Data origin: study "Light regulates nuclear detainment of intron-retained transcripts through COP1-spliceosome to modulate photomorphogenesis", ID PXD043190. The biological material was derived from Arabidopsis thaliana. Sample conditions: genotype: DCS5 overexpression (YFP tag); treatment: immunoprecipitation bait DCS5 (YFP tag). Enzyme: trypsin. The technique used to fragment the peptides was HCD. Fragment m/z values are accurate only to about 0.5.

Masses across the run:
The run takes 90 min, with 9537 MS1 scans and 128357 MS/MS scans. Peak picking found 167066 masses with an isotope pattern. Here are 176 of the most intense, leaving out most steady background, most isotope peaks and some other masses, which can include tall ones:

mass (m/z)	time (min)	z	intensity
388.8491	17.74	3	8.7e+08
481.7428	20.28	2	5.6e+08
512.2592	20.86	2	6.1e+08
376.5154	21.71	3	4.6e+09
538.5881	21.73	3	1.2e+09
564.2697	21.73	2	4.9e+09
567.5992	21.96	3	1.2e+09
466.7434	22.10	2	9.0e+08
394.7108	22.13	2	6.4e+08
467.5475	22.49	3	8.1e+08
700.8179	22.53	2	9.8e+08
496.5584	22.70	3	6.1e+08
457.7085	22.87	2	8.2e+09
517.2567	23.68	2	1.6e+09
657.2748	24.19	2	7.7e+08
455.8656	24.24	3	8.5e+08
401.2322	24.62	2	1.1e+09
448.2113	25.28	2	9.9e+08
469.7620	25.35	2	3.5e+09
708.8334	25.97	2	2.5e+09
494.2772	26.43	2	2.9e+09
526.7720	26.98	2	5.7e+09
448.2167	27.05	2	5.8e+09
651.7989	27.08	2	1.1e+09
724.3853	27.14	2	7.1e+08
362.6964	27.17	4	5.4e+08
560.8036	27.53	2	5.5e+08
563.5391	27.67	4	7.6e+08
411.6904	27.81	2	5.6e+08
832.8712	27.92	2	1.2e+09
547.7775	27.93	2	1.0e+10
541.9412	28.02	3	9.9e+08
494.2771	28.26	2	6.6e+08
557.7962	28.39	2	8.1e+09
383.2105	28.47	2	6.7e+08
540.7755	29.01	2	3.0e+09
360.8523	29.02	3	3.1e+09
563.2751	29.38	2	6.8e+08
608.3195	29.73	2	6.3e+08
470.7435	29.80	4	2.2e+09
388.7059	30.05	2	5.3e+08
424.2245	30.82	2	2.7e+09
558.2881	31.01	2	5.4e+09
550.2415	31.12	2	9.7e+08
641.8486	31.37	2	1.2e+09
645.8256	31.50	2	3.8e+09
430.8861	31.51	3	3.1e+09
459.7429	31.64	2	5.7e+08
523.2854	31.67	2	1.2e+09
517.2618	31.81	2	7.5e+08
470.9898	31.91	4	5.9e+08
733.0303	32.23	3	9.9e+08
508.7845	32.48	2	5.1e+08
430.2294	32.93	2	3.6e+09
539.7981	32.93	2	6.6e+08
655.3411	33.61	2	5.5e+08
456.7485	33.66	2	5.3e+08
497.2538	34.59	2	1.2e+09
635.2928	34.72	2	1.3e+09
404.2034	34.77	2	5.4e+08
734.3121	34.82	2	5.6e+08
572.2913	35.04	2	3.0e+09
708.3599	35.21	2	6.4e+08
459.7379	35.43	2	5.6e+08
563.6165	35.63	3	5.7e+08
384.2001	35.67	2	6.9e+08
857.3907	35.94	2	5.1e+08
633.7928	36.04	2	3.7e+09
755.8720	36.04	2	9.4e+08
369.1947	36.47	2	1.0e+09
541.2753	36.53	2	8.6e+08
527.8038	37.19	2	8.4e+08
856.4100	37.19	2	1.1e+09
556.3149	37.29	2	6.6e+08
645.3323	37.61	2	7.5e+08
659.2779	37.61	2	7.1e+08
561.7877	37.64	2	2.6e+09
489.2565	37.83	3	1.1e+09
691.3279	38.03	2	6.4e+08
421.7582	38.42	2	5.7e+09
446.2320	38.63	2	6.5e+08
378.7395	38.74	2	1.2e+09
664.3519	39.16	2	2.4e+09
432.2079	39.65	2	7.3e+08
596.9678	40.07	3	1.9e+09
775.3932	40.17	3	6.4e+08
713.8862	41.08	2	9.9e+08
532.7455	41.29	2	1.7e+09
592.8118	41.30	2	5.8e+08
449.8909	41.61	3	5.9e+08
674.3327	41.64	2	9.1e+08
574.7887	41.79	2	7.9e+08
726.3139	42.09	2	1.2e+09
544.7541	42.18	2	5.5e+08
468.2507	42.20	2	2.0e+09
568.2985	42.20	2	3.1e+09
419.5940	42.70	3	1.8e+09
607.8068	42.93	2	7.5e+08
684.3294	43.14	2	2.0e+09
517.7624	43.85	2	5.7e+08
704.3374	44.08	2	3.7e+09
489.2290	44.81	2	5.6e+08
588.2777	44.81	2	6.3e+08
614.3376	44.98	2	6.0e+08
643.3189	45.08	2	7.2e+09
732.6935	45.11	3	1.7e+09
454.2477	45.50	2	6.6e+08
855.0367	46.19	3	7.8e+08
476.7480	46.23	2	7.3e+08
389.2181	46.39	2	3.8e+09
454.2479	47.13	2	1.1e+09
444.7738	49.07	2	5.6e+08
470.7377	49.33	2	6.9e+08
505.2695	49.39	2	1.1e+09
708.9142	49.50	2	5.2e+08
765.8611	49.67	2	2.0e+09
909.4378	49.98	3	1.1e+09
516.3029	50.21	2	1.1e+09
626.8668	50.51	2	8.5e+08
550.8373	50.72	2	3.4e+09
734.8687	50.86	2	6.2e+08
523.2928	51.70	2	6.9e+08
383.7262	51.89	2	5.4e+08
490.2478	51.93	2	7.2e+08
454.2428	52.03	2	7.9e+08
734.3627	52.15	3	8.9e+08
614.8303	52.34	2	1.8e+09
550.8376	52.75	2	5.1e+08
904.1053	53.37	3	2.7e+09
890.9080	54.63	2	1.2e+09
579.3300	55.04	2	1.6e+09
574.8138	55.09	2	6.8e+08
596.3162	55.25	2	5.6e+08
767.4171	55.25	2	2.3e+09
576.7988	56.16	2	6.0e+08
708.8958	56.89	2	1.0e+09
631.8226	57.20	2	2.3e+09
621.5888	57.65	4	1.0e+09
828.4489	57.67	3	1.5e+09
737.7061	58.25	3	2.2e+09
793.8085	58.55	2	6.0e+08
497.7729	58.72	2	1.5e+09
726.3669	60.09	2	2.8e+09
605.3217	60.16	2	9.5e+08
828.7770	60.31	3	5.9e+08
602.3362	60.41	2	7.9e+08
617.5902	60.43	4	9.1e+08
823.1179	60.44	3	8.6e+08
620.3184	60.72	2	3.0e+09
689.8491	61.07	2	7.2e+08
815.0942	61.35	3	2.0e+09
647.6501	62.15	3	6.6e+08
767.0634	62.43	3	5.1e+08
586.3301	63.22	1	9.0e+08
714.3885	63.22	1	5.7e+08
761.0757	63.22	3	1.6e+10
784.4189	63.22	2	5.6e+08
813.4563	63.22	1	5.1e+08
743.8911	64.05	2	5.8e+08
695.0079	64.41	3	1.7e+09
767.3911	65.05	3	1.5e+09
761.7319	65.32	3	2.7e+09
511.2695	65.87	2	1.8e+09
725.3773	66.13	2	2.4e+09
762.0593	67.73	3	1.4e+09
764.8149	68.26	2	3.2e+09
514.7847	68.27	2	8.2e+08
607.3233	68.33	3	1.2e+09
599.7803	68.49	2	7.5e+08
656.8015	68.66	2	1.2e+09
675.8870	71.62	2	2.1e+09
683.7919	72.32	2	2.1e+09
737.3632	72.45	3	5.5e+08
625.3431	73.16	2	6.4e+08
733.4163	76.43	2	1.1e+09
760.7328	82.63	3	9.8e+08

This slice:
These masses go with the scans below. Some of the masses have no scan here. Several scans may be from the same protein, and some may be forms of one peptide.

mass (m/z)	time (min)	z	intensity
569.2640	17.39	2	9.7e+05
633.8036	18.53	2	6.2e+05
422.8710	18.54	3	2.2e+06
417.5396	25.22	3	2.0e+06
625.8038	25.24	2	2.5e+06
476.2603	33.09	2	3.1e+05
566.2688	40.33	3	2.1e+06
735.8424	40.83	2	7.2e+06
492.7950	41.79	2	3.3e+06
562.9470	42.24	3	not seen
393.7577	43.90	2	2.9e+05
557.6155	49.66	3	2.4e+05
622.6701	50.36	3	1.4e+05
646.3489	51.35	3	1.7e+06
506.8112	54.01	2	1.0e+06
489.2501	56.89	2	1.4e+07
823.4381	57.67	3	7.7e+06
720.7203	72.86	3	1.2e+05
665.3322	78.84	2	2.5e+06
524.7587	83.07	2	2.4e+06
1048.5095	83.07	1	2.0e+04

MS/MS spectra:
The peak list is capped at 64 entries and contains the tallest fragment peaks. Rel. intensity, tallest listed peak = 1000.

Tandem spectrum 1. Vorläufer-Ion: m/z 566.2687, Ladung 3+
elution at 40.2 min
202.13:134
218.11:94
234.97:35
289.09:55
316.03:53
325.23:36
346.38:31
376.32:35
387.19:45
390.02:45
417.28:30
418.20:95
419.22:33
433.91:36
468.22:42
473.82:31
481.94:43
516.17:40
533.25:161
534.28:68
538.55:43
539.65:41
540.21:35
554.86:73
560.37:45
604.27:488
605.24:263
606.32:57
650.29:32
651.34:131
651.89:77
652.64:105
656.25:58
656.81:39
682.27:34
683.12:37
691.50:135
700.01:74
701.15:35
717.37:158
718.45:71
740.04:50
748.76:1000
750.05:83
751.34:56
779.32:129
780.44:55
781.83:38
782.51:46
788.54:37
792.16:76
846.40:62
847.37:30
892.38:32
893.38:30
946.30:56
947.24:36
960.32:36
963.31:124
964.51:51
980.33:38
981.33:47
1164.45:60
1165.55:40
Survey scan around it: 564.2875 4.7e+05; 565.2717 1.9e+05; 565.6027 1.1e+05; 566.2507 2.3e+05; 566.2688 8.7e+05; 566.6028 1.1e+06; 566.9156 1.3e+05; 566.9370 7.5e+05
Best candidate: NSPPHGFNELADEAAK 99%
From: Disease resistance protein RLM3 (RLM3, Q9FT77)
Fragment matches:
b2 202.13
y2 218.11
y3 289.09
y4 418.20
y4+i 419.22
y5 or b5 533.25
y6 604.27
y12^2 651.34
y13^2 700.01
y7 717.37
y7+i 718.45
y14^2 748.76
y8 846.40
y8+i 847.37
b9 980.33

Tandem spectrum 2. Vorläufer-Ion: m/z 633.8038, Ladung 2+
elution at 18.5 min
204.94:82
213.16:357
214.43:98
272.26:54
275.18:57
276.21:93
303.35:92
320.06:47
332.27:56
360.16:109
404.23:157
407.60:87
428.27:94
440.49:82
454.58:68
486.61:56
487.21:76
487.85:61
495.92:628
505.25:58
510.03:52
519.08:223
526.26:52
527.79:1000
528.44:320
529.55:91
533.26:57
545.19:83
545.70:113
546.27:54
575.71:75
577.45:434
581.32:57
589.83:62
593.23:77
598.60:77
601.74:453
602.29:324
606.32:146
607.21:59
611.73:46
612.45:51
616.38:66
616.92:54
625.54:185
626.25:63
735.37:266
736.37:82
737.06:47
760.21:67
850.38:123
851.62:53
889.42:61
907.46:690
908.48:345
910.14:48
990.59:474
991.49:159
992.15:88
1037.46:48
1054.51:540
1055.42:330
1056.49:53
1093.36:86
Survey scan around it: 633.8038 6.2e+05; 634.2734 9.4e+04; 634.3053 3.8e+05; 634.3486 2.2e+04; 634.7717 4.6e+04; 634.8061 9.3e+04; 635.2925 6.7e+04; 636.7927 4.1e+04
Best candidate: LVM(+15.99)GDESDKTR 99%
From: Thioredoxin-like protein CDSP32, chloroplastic (CDSP32, Q9SGS4)
Fragment matches:
b2 213.16
y2 276.21
a3 332.27
b3 360.16
y3 404.23
y9^2 527.79
y10^2 577.45
y5 606.32
y5+i 607.21
y6 735.37
y6+i 736.37
y7 850.38
y8-H2O 889.42
y8 907.46
y8+i 908.48
b9 991.49
y9-NH3 1037.46
y9 1054.51
y9+i 1055.42

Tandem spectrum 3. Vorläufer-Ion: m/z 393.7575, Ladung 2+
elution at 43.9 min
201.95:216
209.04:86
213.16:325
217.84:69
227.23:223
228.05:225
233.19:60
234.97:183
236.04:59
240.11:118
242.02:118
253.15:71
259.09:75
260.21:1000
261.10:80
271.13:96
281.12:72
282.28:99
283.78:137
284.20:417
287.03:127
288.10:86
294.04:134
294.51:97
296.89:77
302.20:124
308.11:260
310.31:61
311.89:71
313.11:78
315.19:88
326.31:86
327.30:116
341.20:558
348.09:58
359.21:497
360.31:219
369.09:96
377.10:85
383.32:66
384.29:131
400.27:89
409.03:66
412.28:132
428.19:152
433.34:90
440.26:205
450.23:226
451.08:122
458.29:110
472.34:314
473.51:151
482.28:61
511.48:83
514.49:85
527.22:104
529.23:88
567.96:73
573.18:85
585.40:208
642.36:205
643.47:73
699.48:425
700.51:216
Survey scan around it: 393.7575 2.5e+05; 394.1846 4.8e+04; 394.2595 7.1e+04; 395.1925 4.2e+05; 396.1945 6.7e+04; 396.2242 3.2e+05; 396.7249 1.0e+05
Best candidate: SGGIIVLK 95%
From: Disease resistance protein RLM3 (RLM3, Q9FT77)
Fragment matches:
b3 201.95
y2 260.21
b4 315.19
y3-H2O 341.20
y3 359.21
b5 428.19
y4 472.34
b6 527.22
y5 585.40
y6 642.36
y6+i 643.47
y7 699.48
y7+i 700.51

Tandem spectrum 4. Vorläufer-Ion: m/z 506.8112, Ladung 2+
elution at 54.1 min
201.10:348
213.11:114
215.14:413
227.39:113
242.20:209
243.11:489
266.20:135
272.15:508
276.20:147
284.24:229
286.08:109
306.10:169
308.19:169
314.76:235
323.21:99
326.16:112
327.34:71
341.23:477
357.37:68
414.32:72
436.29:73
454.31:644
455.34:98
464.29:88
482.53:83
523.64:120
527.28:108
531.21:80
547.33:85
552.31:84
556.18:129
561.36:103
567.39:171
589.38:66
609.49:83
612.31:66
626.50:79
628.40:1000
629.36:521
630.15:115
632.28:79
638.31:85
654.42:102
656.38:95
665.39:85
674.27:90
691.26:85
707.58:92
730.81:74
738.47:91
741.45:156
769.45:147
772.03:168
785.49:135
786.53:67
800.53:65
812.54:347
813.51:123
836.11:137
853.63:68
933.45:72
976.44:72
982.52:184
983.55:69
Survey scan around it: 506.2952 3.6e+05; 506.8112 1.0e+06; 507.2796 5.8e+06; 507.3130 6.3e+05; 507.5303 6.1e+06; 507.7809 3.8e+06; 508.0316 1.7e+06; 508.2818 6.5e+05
Best candidate: SLALPATLAR 98%
From: Preprotein translocase subunit SCY1, chloroplastic (SCY1, Q38885)
Fragment matches:
b2 201.10
y5^2 266.20
b3 272.15
y6^2 314.76
y3-H2O 341.23
a4 357.37
y9-H2O^2 or a5 454.31
b5-H2O 464.29
y5 531.21
y6 628.40
y6+i 629.36
b7 654.42
y7 741.45
y8 812.54
y8+i 813.51

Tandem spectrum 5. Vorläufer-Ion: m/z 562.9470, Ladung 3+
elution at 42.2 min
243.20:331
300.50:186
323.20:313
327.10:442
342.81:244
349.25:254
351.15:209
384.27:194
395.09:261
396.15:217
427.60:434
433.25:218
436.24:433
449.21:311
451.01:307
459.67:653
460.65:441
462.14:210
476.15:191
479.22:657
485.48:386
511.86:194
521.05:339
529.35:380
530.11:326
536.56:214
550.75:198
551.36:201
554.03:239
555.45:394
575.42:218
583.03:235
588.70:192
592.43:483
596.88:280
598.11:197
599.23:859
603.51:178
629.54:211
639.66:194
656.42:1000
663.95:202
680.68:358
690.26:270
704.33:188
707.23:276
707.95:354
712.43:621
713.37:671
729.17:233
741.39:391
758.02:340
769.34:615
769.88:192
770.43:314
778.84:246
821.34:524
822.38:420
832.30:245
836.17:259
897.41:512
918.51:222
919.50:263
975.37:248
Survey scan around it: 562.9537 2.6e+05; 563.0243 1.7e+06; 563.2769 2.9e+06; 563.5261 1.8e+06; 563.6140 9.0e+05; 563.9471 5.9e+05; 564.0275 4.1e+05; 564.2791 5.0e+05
Best candidate: GGHALYLGPNDIQM(+15.99)GK 99%
From: Ornithine transcarbamylase, chloroplastic (OTC, O50039)
Fragment matches:
b4 323.20
y3 351.15
b5 436.24
y8^2 459.67
y4-NH3 462.14
y4 479.22
y5 592.43
b6 599.23
y6-NH3 690.26
y6 707.23
b7 712.43
b8 769.34
y7 821.34
y8 918.51
y9 975.37

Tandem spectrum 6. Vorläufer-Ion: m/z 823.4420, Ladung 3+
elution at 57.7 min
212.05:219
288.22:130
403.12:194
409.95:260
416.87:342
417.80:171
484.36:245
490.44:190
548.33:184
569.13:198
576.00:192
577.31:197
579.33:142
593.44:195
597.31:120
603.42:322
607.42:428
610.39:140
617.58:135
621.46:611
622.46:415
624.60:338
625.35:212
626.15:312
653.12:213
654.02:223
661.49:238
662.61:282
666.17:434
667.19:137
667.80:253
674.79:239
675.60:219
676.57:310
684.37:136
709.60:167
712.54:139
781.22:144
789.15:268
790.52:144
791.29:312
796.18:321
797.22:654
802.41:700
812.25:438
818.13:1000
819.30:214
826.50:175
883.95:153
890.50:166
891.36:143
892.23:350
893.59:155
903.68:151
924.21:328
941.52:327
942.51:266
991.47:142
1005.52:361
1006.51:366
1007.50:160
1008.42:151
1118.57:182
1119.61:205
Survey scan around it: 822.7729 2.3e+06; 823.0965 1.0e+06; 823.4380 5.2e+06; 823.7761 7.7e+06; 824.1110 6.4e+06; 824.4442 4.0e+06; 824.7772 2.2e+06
Best candidate: unidentified

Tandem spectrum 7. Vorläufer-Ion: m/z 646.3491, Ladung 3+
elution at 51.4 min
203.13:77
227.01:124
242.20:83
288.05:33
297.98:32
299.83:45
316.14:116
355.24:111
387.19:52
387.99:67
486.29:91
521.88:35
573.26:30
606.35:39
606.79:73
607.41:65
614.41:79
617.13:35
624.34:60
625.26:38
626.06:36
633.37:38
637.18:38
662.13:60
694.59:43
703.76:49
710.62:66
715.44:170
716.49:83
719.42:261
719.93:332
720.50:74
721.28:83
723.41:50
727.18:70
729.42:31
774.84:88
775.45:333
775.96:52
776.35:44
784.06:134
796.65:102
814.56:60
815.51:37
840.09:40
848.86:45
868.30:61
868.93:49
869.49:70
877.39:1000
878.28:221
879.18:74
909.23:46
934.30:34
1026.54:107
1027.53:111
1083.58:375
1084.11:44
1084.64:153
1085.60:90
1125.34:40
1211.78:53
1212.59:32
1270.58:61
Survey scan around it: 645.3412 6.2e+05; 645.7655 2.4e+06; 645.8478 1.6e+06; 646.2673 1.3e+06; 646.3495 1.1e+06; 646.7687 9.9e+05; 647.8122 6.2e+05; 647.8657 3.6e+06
Best candidate: ALGEEPEKGPDVTQVLVR 99%
From: Plant UBX domain-containing protein 10 (PUX10, Q9M0N1)
Fragment matches:
b3 242.20
y3 387.19
y4 486.29
y11^2 606.35
y5 614.41
y6 715.44
y6+i 716.49
y13^2 719.42
y14-H2O^2 774.84
y14^2 784.06
y7 814.56
y7+i 815.51
y16^2 877.39
y9 1026.54
y10 1083.58
y11 1211.78
y11+i 1212.59

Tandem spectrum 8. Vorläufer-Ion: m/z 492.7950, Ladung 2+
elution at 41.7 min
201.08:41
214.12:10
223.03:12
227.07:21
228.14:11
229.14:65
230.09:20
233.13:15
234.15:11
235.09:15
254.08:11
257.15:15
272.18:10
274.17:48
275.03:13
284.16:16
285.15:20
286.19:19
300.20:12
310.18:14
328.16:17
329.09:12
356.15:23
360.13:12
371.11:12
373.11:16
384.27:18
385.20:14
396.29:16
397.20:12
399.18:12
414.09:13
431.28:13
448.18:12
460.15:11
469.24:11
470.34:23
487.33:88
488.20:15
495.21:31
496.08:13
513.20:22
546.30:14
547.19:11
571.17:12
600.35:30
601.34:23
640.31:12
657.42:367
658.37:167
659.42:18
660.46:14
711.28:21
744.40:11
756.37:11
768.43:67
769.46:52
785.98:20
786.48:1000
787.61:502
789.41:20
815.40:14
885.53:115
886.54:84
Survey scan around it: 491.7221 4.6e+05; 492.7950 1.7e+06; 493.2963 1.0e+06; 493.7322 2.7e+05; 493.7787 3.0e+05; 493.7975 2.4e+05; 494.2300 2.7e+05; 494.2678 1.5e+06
Best candidate: VVEGLNVVR 99%
From: Peptidyl-prolyl cis-trans isomerase CYP19-1 (CYP19-1, Q38900)
Fragment matches:
y2 274.17
y3-NH3 356.15
y4 487.33
y4+i 488.20
y5 600.35
y6 657.42
y6+i 658.37
b7 711.28
y7-H2O 768.43
y7 786.48
y7+i 787.61
y8 885.53
y8+i 886.54

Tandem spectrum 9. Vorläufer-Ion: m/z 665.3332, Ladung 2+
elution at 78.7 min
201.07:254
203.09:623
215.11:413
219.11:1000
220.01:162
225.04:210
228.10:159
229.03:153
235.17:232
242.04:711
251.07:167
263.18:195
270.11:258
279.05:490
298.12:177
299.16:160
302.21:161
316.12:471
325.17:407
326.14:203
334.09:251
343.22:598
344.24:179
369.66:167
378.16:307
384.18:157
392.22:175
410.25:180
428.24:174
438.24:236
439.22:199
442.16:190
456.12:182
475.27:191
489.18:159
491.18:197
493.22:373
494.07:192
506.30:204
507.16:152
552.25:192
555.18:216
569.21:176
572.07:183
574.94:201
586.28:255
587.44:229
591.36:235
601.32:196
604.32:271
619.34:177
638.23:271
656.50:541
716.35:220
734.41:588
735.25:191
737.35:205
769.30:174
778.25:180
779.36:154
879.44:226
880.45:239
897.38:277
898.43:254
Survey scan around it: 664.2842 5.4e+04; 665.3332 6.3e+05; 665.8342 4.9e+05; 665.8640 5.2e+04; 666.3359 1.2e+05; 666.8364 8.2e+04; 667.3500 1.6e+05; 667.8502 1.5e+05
Best candidate: IQTLYDYVDSL 99%
From: Plant UBX domain-containing protein 10 (PUX10, Q9M0N1)
Fragment matches:
y2-H2O 201.07
y2 219.11
b2-NH3 225.04
b2 242.04
y3-H2O 316.12
b3-H2O 325.17
y3 334.09
b3 343.22
a4 428.24
b4-H2O 438.24
b4 456.12
b5-H2O 601.32
b5 619.34
precursor-H2O^2 656.50
b6-H2O 716.35
b6 734.41
b6+i 735.25
b7-H2O 879.44
b7 897.38

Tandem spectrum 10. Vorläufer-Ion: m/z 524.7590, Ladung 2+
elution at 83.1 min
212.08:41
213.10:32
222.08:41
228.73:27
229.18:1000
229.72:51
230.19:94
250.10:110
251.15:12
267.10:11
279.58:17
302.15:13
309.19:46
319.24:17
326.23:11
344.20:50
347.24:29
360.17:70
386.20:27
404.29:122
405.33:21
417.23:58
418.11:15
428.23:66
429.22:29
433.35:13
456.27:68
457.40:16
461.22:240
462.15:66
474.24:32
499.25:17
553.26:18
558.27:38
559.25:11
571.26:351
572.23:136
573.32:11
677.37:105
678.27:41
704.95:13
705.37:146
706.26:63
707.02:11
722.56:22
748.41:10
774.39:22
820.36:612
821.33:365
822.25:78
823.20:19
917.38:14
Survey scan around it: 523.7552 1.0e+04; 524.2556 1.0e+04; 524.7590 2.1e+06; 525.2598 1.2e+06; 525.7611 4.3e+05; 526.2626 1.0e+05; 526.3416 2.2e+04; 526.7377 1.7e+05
Best candidate: EVIESFDPL 90%
From: Anamorsin homolog (At5g18400, Q8L7Z3)
Fragment matches:
y2 or b2 229.18
y3 344.20
b5 558.27
b5+i 559.25
a6 677.37
b6 705.37
b6+i 706.26
y7 or b7 820.36

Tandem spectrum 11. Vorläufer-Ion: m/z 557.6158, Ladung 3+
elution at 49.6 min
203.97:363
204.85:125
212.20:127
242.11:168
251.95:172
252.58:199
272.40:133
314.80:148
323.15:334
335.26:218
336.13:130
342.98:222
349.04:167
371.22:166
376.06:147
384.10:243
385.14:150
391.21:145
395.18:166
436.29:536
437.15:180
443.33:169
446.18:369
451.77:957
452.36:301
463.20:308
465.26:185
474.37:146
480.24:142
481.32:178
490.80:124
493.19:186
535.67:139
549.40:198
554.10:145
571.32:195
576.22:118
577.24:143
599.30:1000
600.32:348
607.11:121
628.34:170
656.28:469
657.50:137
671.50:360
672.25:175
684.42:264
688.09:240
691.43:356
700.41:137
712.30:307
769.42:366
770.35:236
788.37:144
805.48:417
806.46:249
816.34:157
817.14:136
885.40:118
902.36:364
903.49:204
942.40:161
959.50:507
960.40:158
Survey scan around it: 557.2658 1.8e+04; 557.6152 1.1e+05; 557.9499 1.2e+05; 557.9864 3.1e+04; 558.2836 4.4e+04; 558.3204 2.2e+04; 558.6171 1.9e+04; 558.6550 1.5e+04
Relative to scan 5, this peptide measures about 15.99 Da lighter. Recurring here: scan 5's b4, b5, b6, b7 and b8. Shifted by that mass: scan 5's y3 to 335.26, y4 to 463.20, y5 to 576.22, y6 to 691.43, y7 to 805.48.
Best candidate: GGHALYLGPNDIQMGK 99%
From: Ornithine transcarbamylase, chloroplastic (OTC, O50039)
Fragment matches:
y2 203.97
b3 251.95
b4 323.15
y3 335.26
b5 436.29
b5+i 437.15
y8^2 451.77
y4 463.20
y9^2 480.24
b10^2 490.80
y5 576.22
b6 599.30
b6+i 600.32
y6 691.43
b7 712.30
b8 769.42
b8+i 770.35
y7-NH3 788.37
y7 805.48
y7+i 806.46
y8 902.36
y8+i 903.49
y9 959.50
y9+i 960.40

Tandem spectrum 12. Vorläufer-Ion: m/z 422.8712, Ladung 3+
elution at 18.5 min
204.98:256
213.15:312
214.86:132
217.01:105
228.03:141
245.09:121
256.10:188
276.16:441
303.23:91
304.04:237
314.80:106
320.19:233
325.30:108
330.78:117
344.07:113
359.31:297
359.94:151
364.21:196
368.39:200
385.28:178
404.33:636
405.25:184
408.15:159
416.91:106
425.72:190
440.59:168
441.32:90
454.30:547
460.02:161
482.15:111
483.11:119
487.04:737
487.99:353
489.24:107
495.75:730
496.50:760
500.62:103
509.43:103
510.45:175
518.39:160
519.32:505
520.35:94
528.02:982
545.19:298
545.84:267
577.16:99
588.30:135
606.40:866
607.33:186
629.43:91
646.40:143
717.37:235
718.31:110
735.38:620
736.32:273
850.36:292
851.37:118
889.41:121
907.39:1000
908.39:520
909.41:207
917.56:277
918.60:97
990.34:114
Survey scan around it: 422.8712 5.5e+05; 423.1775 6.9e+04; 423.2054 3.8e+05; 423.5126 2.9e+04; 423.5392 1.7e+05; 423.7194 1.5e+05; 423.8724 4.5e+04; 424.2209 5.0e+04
Same neutral mass as scan 2, in a different charge state and at about the same time. The peaks in common include that scan's b2, y2, y3, y5, y6, y7, y8 and y9^2.
Best candidate: LVM(+15.99)GDESDKTR 99%
From: Thioredoxin-like protein CDSP32, chloroplastic (CDSP32, Q9SGS4)
Fragment matches:
b2 213.15
y2 276.16
y6^2 368.39
y3 404.33
y3+i 405.25
y7^2 425.72
y8^2 454.30
b9^2 496.50
y4 519.32
y4+i 520.35
y9^2 528.02
y5 606.40
y5+i 607.33
y6 735.38
y6+i 736.32
y7 850.36
y7+i 851.37
y8 907.39
y8+i 908.39

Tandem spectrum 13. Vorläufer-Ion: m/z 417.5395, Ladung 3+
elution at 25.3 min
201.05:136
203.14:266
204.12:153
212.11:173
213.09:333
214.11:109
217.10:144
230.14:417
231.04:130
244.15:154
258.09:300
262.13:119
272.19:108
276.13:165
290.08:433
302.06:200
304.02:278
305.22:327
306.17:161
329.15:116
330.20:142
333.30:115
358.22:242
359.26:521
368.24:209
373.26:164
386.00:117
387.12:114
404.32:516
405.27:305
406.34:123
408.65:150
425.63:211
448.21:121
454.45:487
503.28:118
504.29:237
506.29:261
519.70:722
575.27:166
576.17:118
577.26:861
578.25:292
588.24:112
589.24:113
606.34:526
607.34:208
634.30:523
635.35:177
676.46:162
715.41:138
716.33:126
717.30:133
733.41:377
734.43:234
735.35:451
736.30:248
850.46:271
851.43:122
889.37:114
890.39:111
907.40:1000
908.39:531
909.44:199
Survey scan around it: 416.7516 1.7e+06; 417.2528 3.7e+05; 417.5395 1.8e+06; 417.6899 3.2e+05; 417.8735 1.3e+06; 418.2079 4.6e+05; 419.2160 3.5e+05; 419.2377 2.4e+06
Relative to scan 12, the neutral mass is about 16.00 Da lighter. The peaks in common include scan 12's y3, y5, y6, y6^2, y7, y7^2, y8 and y8^2. Moved by the same mass, divided by the ion's charge: scan 12's y9^2 to 519.70.
Best candidate: LVMGDESDKTR 99%
From: Thioredoxin-like protein CDSP32, chloroplastic (CDSP32, Q9SGS4)
Fragment matches:
b2 213.09
y2 276.13
y5^2 304.02
y6^2 368.24
a4 373.26
y3 404.32
y7^2 425.63
y8^2 454.45
y9^2 519.70
y5 606.34
y5+i 607.34
y6 735.35
y6+i 736.30
y7 850.46
y7+i 851.43
y8 907.40
y8+i 908.39

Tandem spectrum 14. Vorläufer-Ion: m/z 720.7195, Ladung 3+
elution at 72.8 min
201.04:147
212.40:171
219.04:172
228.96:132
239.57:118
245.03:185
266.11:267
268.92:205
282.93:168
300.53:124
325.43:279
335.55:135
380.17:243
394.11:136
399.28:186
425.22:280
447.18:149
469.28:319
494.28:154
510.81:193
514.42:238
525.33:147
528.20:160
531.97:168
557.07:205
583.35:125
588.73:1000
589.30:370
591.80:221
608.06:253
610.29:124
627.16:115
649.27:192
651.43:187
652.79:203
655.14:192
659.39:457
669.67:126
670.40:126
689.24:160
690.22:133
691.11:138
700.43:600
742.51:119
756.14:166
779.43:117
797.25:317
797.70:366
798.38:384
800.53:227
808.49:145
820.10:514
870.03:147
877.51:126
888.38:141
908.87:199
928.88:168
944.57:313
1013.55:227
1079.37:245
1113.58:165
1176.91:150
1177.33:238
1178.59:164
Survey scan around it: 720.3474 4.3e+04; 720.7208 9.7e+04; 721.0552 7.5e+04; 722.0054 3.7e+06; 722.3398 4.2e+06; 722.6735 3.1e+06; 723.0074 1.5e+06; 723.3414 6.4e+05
Best candidate: SLVLDMPVQPGPQPPDLLDK as its M+1 isotope 99%
From: Neutral ceramidase 1 (NCER1, F4HQM3)
Fragment matches:
b2 201.04
y7^2 399.28
b5 528.20
y11^2 588.73
y12^2 652.79
b6 659.39
y6 700.43
y7 797.70

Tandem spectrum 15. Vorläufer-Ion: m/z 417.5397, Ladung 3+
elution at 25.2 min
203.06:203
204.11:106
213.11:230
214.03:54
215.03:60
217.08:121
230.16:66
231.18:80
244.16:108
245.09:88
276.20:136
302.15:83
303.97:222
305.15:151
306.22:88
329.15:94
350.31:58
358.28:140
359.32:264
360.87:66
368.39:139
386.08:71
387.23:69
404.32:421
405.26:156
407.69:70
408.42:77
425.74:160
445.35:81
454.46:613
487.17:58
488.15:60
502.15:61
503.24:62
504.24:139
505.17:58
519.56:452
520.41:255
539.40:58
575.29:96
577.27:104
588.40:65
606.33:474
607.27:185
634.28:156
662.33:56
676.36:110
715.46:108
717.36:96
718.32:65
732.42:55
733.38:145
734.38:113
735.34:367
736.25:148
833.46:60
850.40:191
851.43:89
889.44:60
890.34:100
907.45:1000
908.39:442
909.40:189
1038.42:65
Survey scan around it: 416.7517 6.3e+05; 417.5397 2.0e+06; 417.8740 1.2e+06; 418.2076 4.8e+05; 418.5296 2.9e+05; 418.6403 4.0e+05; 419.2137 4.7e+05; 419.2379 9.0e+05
Same precursor as scan 13 and at about the same time. The peaks in common include that scan's y5^2, y6, y6^2, y7, y7^2, y8, y8^2 and y9^2.
Best candidate: LVMGDESDKTR 99%
From: Thioredoxin-like protein CDSP32, chloroplastic (CDSP32, Q9SGS4)
Fragment matches:
y5^3 or y3^2 203.06
b2 213.11
y2 276.20
y5^2 303.97
y6-H2O^2 359.32
y6^2 368.39
y3 404.32
y3+i 405.26
y7^2 425.74
y8-H2O^2 445.35
y8^2 454.46
b9^2 488.15
y9^2 519.56
y5-H2O 588.40
y5 606.33
y5+i 607.27
y6-H2O 717.36
b7 732.42
y6 735.34
y6+i 736.25
y7-NH3 833.46
y7 850.40
y7+i 851.43
y8-H2O 889.44
y8 907.45
y8+i 908.39
y9 1038.42

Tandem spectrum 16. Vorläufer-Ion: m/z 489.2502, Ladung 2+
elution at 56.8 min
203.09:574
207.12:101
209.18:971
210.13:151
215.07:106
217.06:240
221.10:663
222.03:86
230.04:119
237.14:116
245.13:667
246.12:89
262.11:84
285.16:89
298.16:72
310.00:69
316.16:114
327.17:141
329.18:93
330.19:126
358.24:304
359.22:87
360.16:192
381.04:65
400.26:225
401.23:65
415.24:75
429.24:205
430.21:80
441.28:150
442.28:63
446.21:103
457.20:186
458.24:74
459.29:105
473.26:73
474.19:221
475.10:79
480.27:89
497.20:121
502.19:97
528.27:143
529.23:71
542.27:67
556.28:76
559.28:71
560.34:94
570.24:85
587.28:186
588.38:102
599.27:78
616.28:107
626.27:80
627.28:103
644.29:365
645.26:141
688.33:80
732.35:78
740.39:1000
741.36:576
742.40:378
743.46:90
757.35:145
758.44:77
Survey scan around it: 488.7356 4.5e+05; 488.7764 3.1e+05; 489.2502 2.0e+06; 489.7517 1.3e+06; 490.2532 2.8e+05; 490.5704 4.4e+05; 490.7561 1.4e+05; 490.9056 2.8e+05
Best candidate: no peptide assigned

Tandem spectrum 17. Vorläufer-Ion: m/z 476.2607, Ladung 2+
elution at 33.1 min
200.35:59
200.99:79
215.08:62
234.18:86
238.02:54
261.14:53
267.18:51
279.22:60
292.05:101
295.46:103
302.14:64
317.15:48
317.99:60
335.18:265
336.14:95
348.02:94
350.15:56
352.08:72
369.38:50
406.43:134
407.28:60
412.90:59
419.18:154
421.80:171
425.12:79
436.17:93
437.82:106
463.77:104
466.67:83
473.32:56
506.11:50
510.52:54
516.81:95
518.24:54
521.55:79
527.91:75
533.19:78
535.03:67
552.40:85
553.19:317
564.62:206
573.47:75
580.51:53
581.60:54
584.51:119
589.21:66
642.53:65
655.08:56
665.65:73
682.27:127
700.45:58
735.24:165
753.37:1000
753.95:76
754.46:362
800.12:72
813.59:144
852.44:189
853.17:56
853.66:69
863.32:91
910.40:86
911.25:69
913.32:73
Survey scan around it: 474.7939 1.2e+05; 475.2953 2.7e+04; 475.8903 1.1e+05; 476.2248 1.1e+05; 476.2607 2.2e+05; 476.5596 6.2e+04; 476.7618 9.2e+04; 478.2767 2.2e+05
Best candidate: VVAEFATSK 99%
From: Thioredoxin-like protein CDSP32, chloroplastic (CDSP32, Q9SGS4)
Fragment matches:
y2 234.18
y3-H2O 317.15
y3 335.18
a5 518.24
y5 553.19
y6 682.27
b7-H2O 700.45
y7 753.37
y8 852.44

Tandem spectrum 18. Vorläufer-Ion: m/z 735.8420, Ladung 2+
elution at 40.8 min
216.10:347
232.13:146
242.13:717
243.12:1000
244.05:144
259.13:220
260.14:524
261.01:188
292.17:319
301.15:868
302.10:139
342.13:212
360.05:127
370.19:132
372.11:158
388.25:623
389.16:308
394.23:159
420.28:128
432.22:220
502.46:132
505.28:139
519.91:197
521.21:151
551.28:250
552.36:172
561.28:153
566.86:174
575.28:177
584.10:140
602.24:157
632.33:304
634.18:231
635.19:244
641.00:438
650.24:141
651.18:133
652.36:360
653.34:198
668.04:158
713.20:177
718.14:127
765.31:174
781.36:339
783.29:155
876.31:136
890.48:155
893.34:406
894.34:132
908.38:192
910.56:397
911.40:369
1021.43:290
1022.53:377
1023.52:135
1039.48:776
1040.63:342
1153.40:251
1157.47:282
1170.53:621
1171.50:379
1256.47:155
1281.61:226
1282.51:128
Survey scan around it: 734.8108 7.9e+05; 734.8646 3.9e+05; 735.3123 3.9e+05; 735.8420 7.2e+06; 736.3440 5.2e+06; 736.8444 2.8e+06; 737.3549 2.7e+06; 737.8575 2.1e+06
Best candidate: TAQMEEETYKQL 99%
From: Temperature-induced lipocalin-1 (TIL, Q9FGT8)
Fragment matches:
y2-H2O 242.13
y2-NH3 243.12
y2 260.14
b3 301.15
y3-H2O 370.19
y3 388.25
b4 432.22
y4 551.28
b5 561.28
y5 652.36
y5+i 653.34
y6 781.36
y7 910.56
y8-H2O 1021.43
y8 1039.48
y8+i 1040.63
y9 1170.53
y9+i 1171.50
y10-NH3 1281.61
y10-NH3+i 1282.51

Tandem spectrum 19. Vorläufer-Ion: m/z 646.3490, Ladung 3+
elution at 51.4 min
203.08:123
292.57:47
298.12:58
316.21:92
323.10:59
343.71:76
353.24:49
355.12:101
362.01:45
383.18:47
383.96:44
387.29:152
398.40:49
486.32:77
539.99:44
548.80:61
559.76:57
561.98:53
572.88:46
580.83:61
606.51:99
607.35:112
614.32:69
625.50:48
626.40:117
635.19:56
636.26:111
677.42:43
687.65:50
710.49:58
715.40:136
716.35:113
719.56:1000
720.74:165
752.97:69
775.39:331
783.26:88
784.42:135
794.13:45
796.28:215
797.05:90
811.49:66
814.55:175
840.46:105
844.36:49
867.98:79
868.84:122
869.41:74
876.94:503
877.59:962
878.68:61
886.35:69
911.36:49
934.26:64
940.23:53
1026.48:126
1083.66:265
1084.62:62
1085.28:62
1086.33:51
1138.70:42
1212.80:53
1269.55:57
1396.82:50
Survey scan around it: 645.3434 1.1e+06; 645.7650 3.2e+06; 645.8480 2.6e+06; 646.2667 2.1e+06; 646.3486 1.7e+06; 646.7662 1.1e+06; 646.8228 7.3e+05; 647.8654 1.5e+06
Same precursor as scan 7 and at about the same time. Shared peaks include scan 7's y6, y7, y9, y10, y11^2, y13^2, y14^2 and y16^2.
Best candidate: ALGEEPEKGPDVTQVLVR 99%
From: Plant UBX domain-containing protein 10 (PUX10, Q9M0N1)
Fragment matches:
b4-H2O 353.24
y3 387.29
y4 486.32
y11^2 606.51
y5 614.32
y13-H2O^2 710.49
y6 715.40
y13^2 719.56
y14^2 784.42
y7 814.55
y16-H2O^2 867.98
y16^2 876.94
y9 1026.48
y10 1083.66
y10+i 1084.62

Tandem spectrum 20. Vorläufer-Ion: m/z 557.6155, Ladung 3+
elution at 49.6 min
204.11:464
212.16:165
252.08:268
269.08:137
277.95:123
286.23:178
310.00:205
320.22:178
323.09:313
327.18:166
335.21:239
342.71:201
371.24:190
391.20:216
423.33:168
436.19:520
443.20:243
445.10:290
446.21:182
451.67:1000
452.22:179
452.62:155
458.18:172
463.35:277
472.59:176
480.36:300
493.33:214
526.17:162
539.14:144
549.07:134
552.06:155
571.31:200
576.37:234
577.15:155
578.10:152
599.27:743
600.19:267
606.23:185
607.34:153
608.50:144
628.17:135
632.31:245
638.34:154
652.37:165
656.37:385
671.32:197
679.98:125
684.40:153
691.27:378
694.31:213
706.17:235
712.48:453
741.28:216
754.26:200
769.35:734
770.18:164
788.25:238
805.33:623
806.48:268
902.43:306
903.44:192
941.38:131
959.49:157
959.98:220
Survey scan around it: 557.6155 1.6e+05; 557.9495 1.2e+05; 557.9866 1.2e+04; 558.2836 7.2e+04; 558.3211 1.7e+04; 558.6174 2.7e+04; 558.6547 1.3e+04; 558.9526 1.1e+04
The same precursor as scan 11 and at about the same time. The peaks in common include scan 11's y4, y5, y6, y7, y8, y8^2, y9 and y9^2.
Best candidate: GGHALYLGPNDIQMGK 99%
From: Ornithine transcarbamylase, chloroplastic (OTC, O50039)
Fragment matches:
y2 204.11
b3 252.08
b4 323.09
y3 335.21
b5 436.19
y8^2 451.67
y4 463.35
y9^2 480.36
a6 571.31
y5 576.37
b6 599.27
b6+i 600.19
a7 684.40
y6 691.27
b7-H2O 694.31
b7 712.48
b8 769.35
b8+i 770.18
y7 805.33
y7+i 806.48
y8 902.43
y8+i 903.44
y9 959.49

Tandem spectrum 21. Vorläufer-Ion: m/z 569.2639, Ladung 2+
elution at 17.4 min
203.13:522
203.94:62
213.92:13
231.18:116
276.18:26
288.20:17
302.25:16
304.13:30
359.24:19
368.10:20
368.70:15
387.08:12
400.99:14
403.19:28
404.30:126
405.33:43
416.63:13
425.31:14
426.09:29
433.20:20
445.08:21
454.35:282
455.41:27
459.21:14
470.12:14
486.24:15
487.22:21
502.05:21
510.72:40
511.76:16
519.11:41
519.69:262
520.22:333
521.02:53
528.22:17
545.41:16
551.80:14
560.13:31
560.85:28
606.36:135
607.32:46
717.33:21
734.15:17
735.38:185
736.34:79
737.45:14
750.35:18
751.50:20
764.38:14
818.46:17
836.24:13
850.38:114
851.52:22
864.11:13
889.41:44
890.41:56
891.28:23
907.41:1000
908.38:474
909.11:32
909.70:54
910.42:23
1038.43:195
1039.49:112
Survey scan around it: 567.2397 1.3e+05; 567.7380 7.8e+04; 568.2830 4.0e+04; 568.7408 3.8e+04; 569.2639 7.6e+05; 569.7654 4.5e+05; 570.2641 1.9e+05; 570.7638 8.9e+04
Compared with scan 13, this peptide measures about 113.08 Da lighter. Shared peaks include that scan's y2, y3, y5, y6, y7, y8 and y8^2.
Best candidate: VMGDESDKTR 99%
From: Thioredoxin-like protein CDSP32, chloroplastic (CDSP32, Q9SGS4)
Fragment matches:
a2 203.13
b2 231.18
y2 276.18
b4 403.19
y3 404.30
y3+i 405.33
y8^2 454.35
y9^2 520.22
y5 606.36
y5+i 607.32
y6-H2O 717.33
y6 735.38
y6+i 736.34
y7 850.38
y7+i 851.52
y8-H2O 889.41
y8-NH3 890.41
y8-NH3+i 891.28
y8 907.41
y8+i 908.38
y9 1038.43
y9+i 1039.49

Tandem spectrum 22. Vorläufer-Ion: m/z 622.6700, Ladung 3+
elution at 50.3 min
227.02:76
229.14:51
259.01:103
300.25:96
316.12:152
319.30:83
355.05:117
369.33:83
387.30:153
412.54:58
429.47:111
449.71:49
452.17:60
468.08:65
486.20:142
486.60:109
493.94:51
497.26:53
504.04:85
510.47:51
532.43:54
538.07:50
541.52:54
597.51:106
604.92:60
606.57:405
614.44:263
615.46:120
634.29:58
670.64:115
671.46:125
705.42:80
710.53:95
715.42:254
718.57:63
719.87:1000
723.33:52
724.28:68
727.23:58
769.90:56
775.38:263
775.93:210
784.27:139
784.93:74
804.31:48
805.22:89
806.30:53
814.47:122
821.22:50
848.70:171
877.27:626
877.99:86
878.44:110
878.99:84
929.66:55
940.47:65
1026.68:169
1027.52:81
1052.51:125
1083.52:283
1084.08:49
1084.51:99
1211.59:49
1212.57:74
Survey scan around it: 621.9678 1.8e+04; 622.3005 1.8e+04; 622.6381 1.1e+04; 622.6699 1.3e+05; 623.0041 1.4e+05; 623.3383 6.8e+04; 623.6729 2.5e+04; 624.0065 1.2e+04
Against scan 19, this peptide measures about 71.04 Da lighter. The peaks in common include scan 19's y6, y7, y9, y10, y11^2, y13^2, y14^2 and y16^2.
Best candidate: LGEEPEKGPDVTQVLVR 99%
From: Plant UBX domain-containing protein 10 (PUX10, Q9M0N1)
Fragment matches:
b3 300.25
y3-H2O 369.33
y3 387.30
y4 486.20
y11-H2O^2 or y5-NH3 597.51
y11^2 606.57
y5 614.44
y5+i 615.46
y13-H2O^2 710.53
y6 715.42
y13^2 719.87
y14^2 784.27
y7 814.47
y15^2 848.70
y16^2 877.27
y8 929.66
y9 1026.68
y9+i 1027.52
b10 1052.51
y10 1083.52
y11 1211.59

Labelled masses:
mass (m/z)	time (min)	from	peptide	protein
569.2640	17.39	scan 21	VMGDESDKTR	CDSP32
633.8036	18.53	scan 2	LVM(+15.99)GDESDKTR	CDSP32
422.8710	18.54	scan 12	LVM(+15.99)GDESDKTR	CDSP32
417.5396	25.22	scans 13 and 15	LVMGDESDKTR	CDSP32
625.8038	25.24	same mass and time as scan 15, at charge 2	LVMGDESDKTR	CDSP32
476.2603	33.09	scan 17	VVAEFATSK	CDSP32
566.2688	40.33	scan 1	NSPPHGFNELADEAAK	RLM3
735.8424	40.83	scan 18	TAQMEEETYKQL	TIL
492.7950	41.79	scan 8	VVEGLNVVR	CYP19-1
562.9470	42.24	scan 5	GGHALYLGPNDIQM(+15.99)GK	OTC
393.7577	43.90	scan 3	SGGIIVLK	RLM3
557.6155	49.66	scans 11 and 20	GGHALYLGPNDIQMGK	OTC
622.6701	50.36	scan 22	LGEEPEKGPDVTQVLVR	PUX10
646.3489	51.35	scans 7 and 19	ALGEEPEKGPDVTQVLVR	PUX10
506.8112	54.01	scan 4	SLALPATLAR	SCY1
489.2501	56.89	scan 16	unknown	-
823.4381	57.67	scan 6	unknown	-
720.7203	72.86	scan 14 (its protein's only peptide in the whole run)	SLVLDMPVQPGPQPPDLLDK as its M+1 isotope	NCER1 (rests on one peptide)
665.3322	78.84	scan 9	IQTLYDYVDSL	PUX10
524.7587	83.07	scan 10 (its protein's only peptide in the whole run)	EVIESFDPL	At5g18400 (rests on one peptide)
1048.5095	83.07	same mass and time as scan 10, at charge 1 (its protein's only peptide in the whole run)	EVIESFDPL	At5g18400 (rests on one peptide)

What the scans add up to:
- Scans 1 and 3: 2 peptides of Disease resistance protein RLM3 (RLM3, Q9FT77). These scans cover residues 353-368 and 737-744 of its 796 residues.
- Scans 2, 12, 13, 15, 17 and 21: 3 peptides of Thioredoxin-like protein CDSP32, chloroplastic (CDSP32, Q9SGS4). These scans cover residues 96-104 and 129-139 of its 302 residues.
- Scans 7, 9, 19 and 22: 3 peptides of Plant UBX domain-containing protein 10 (PUX10, Q9M0N1). These scans cover residues 392-409 and 426-436 of its 480 residues.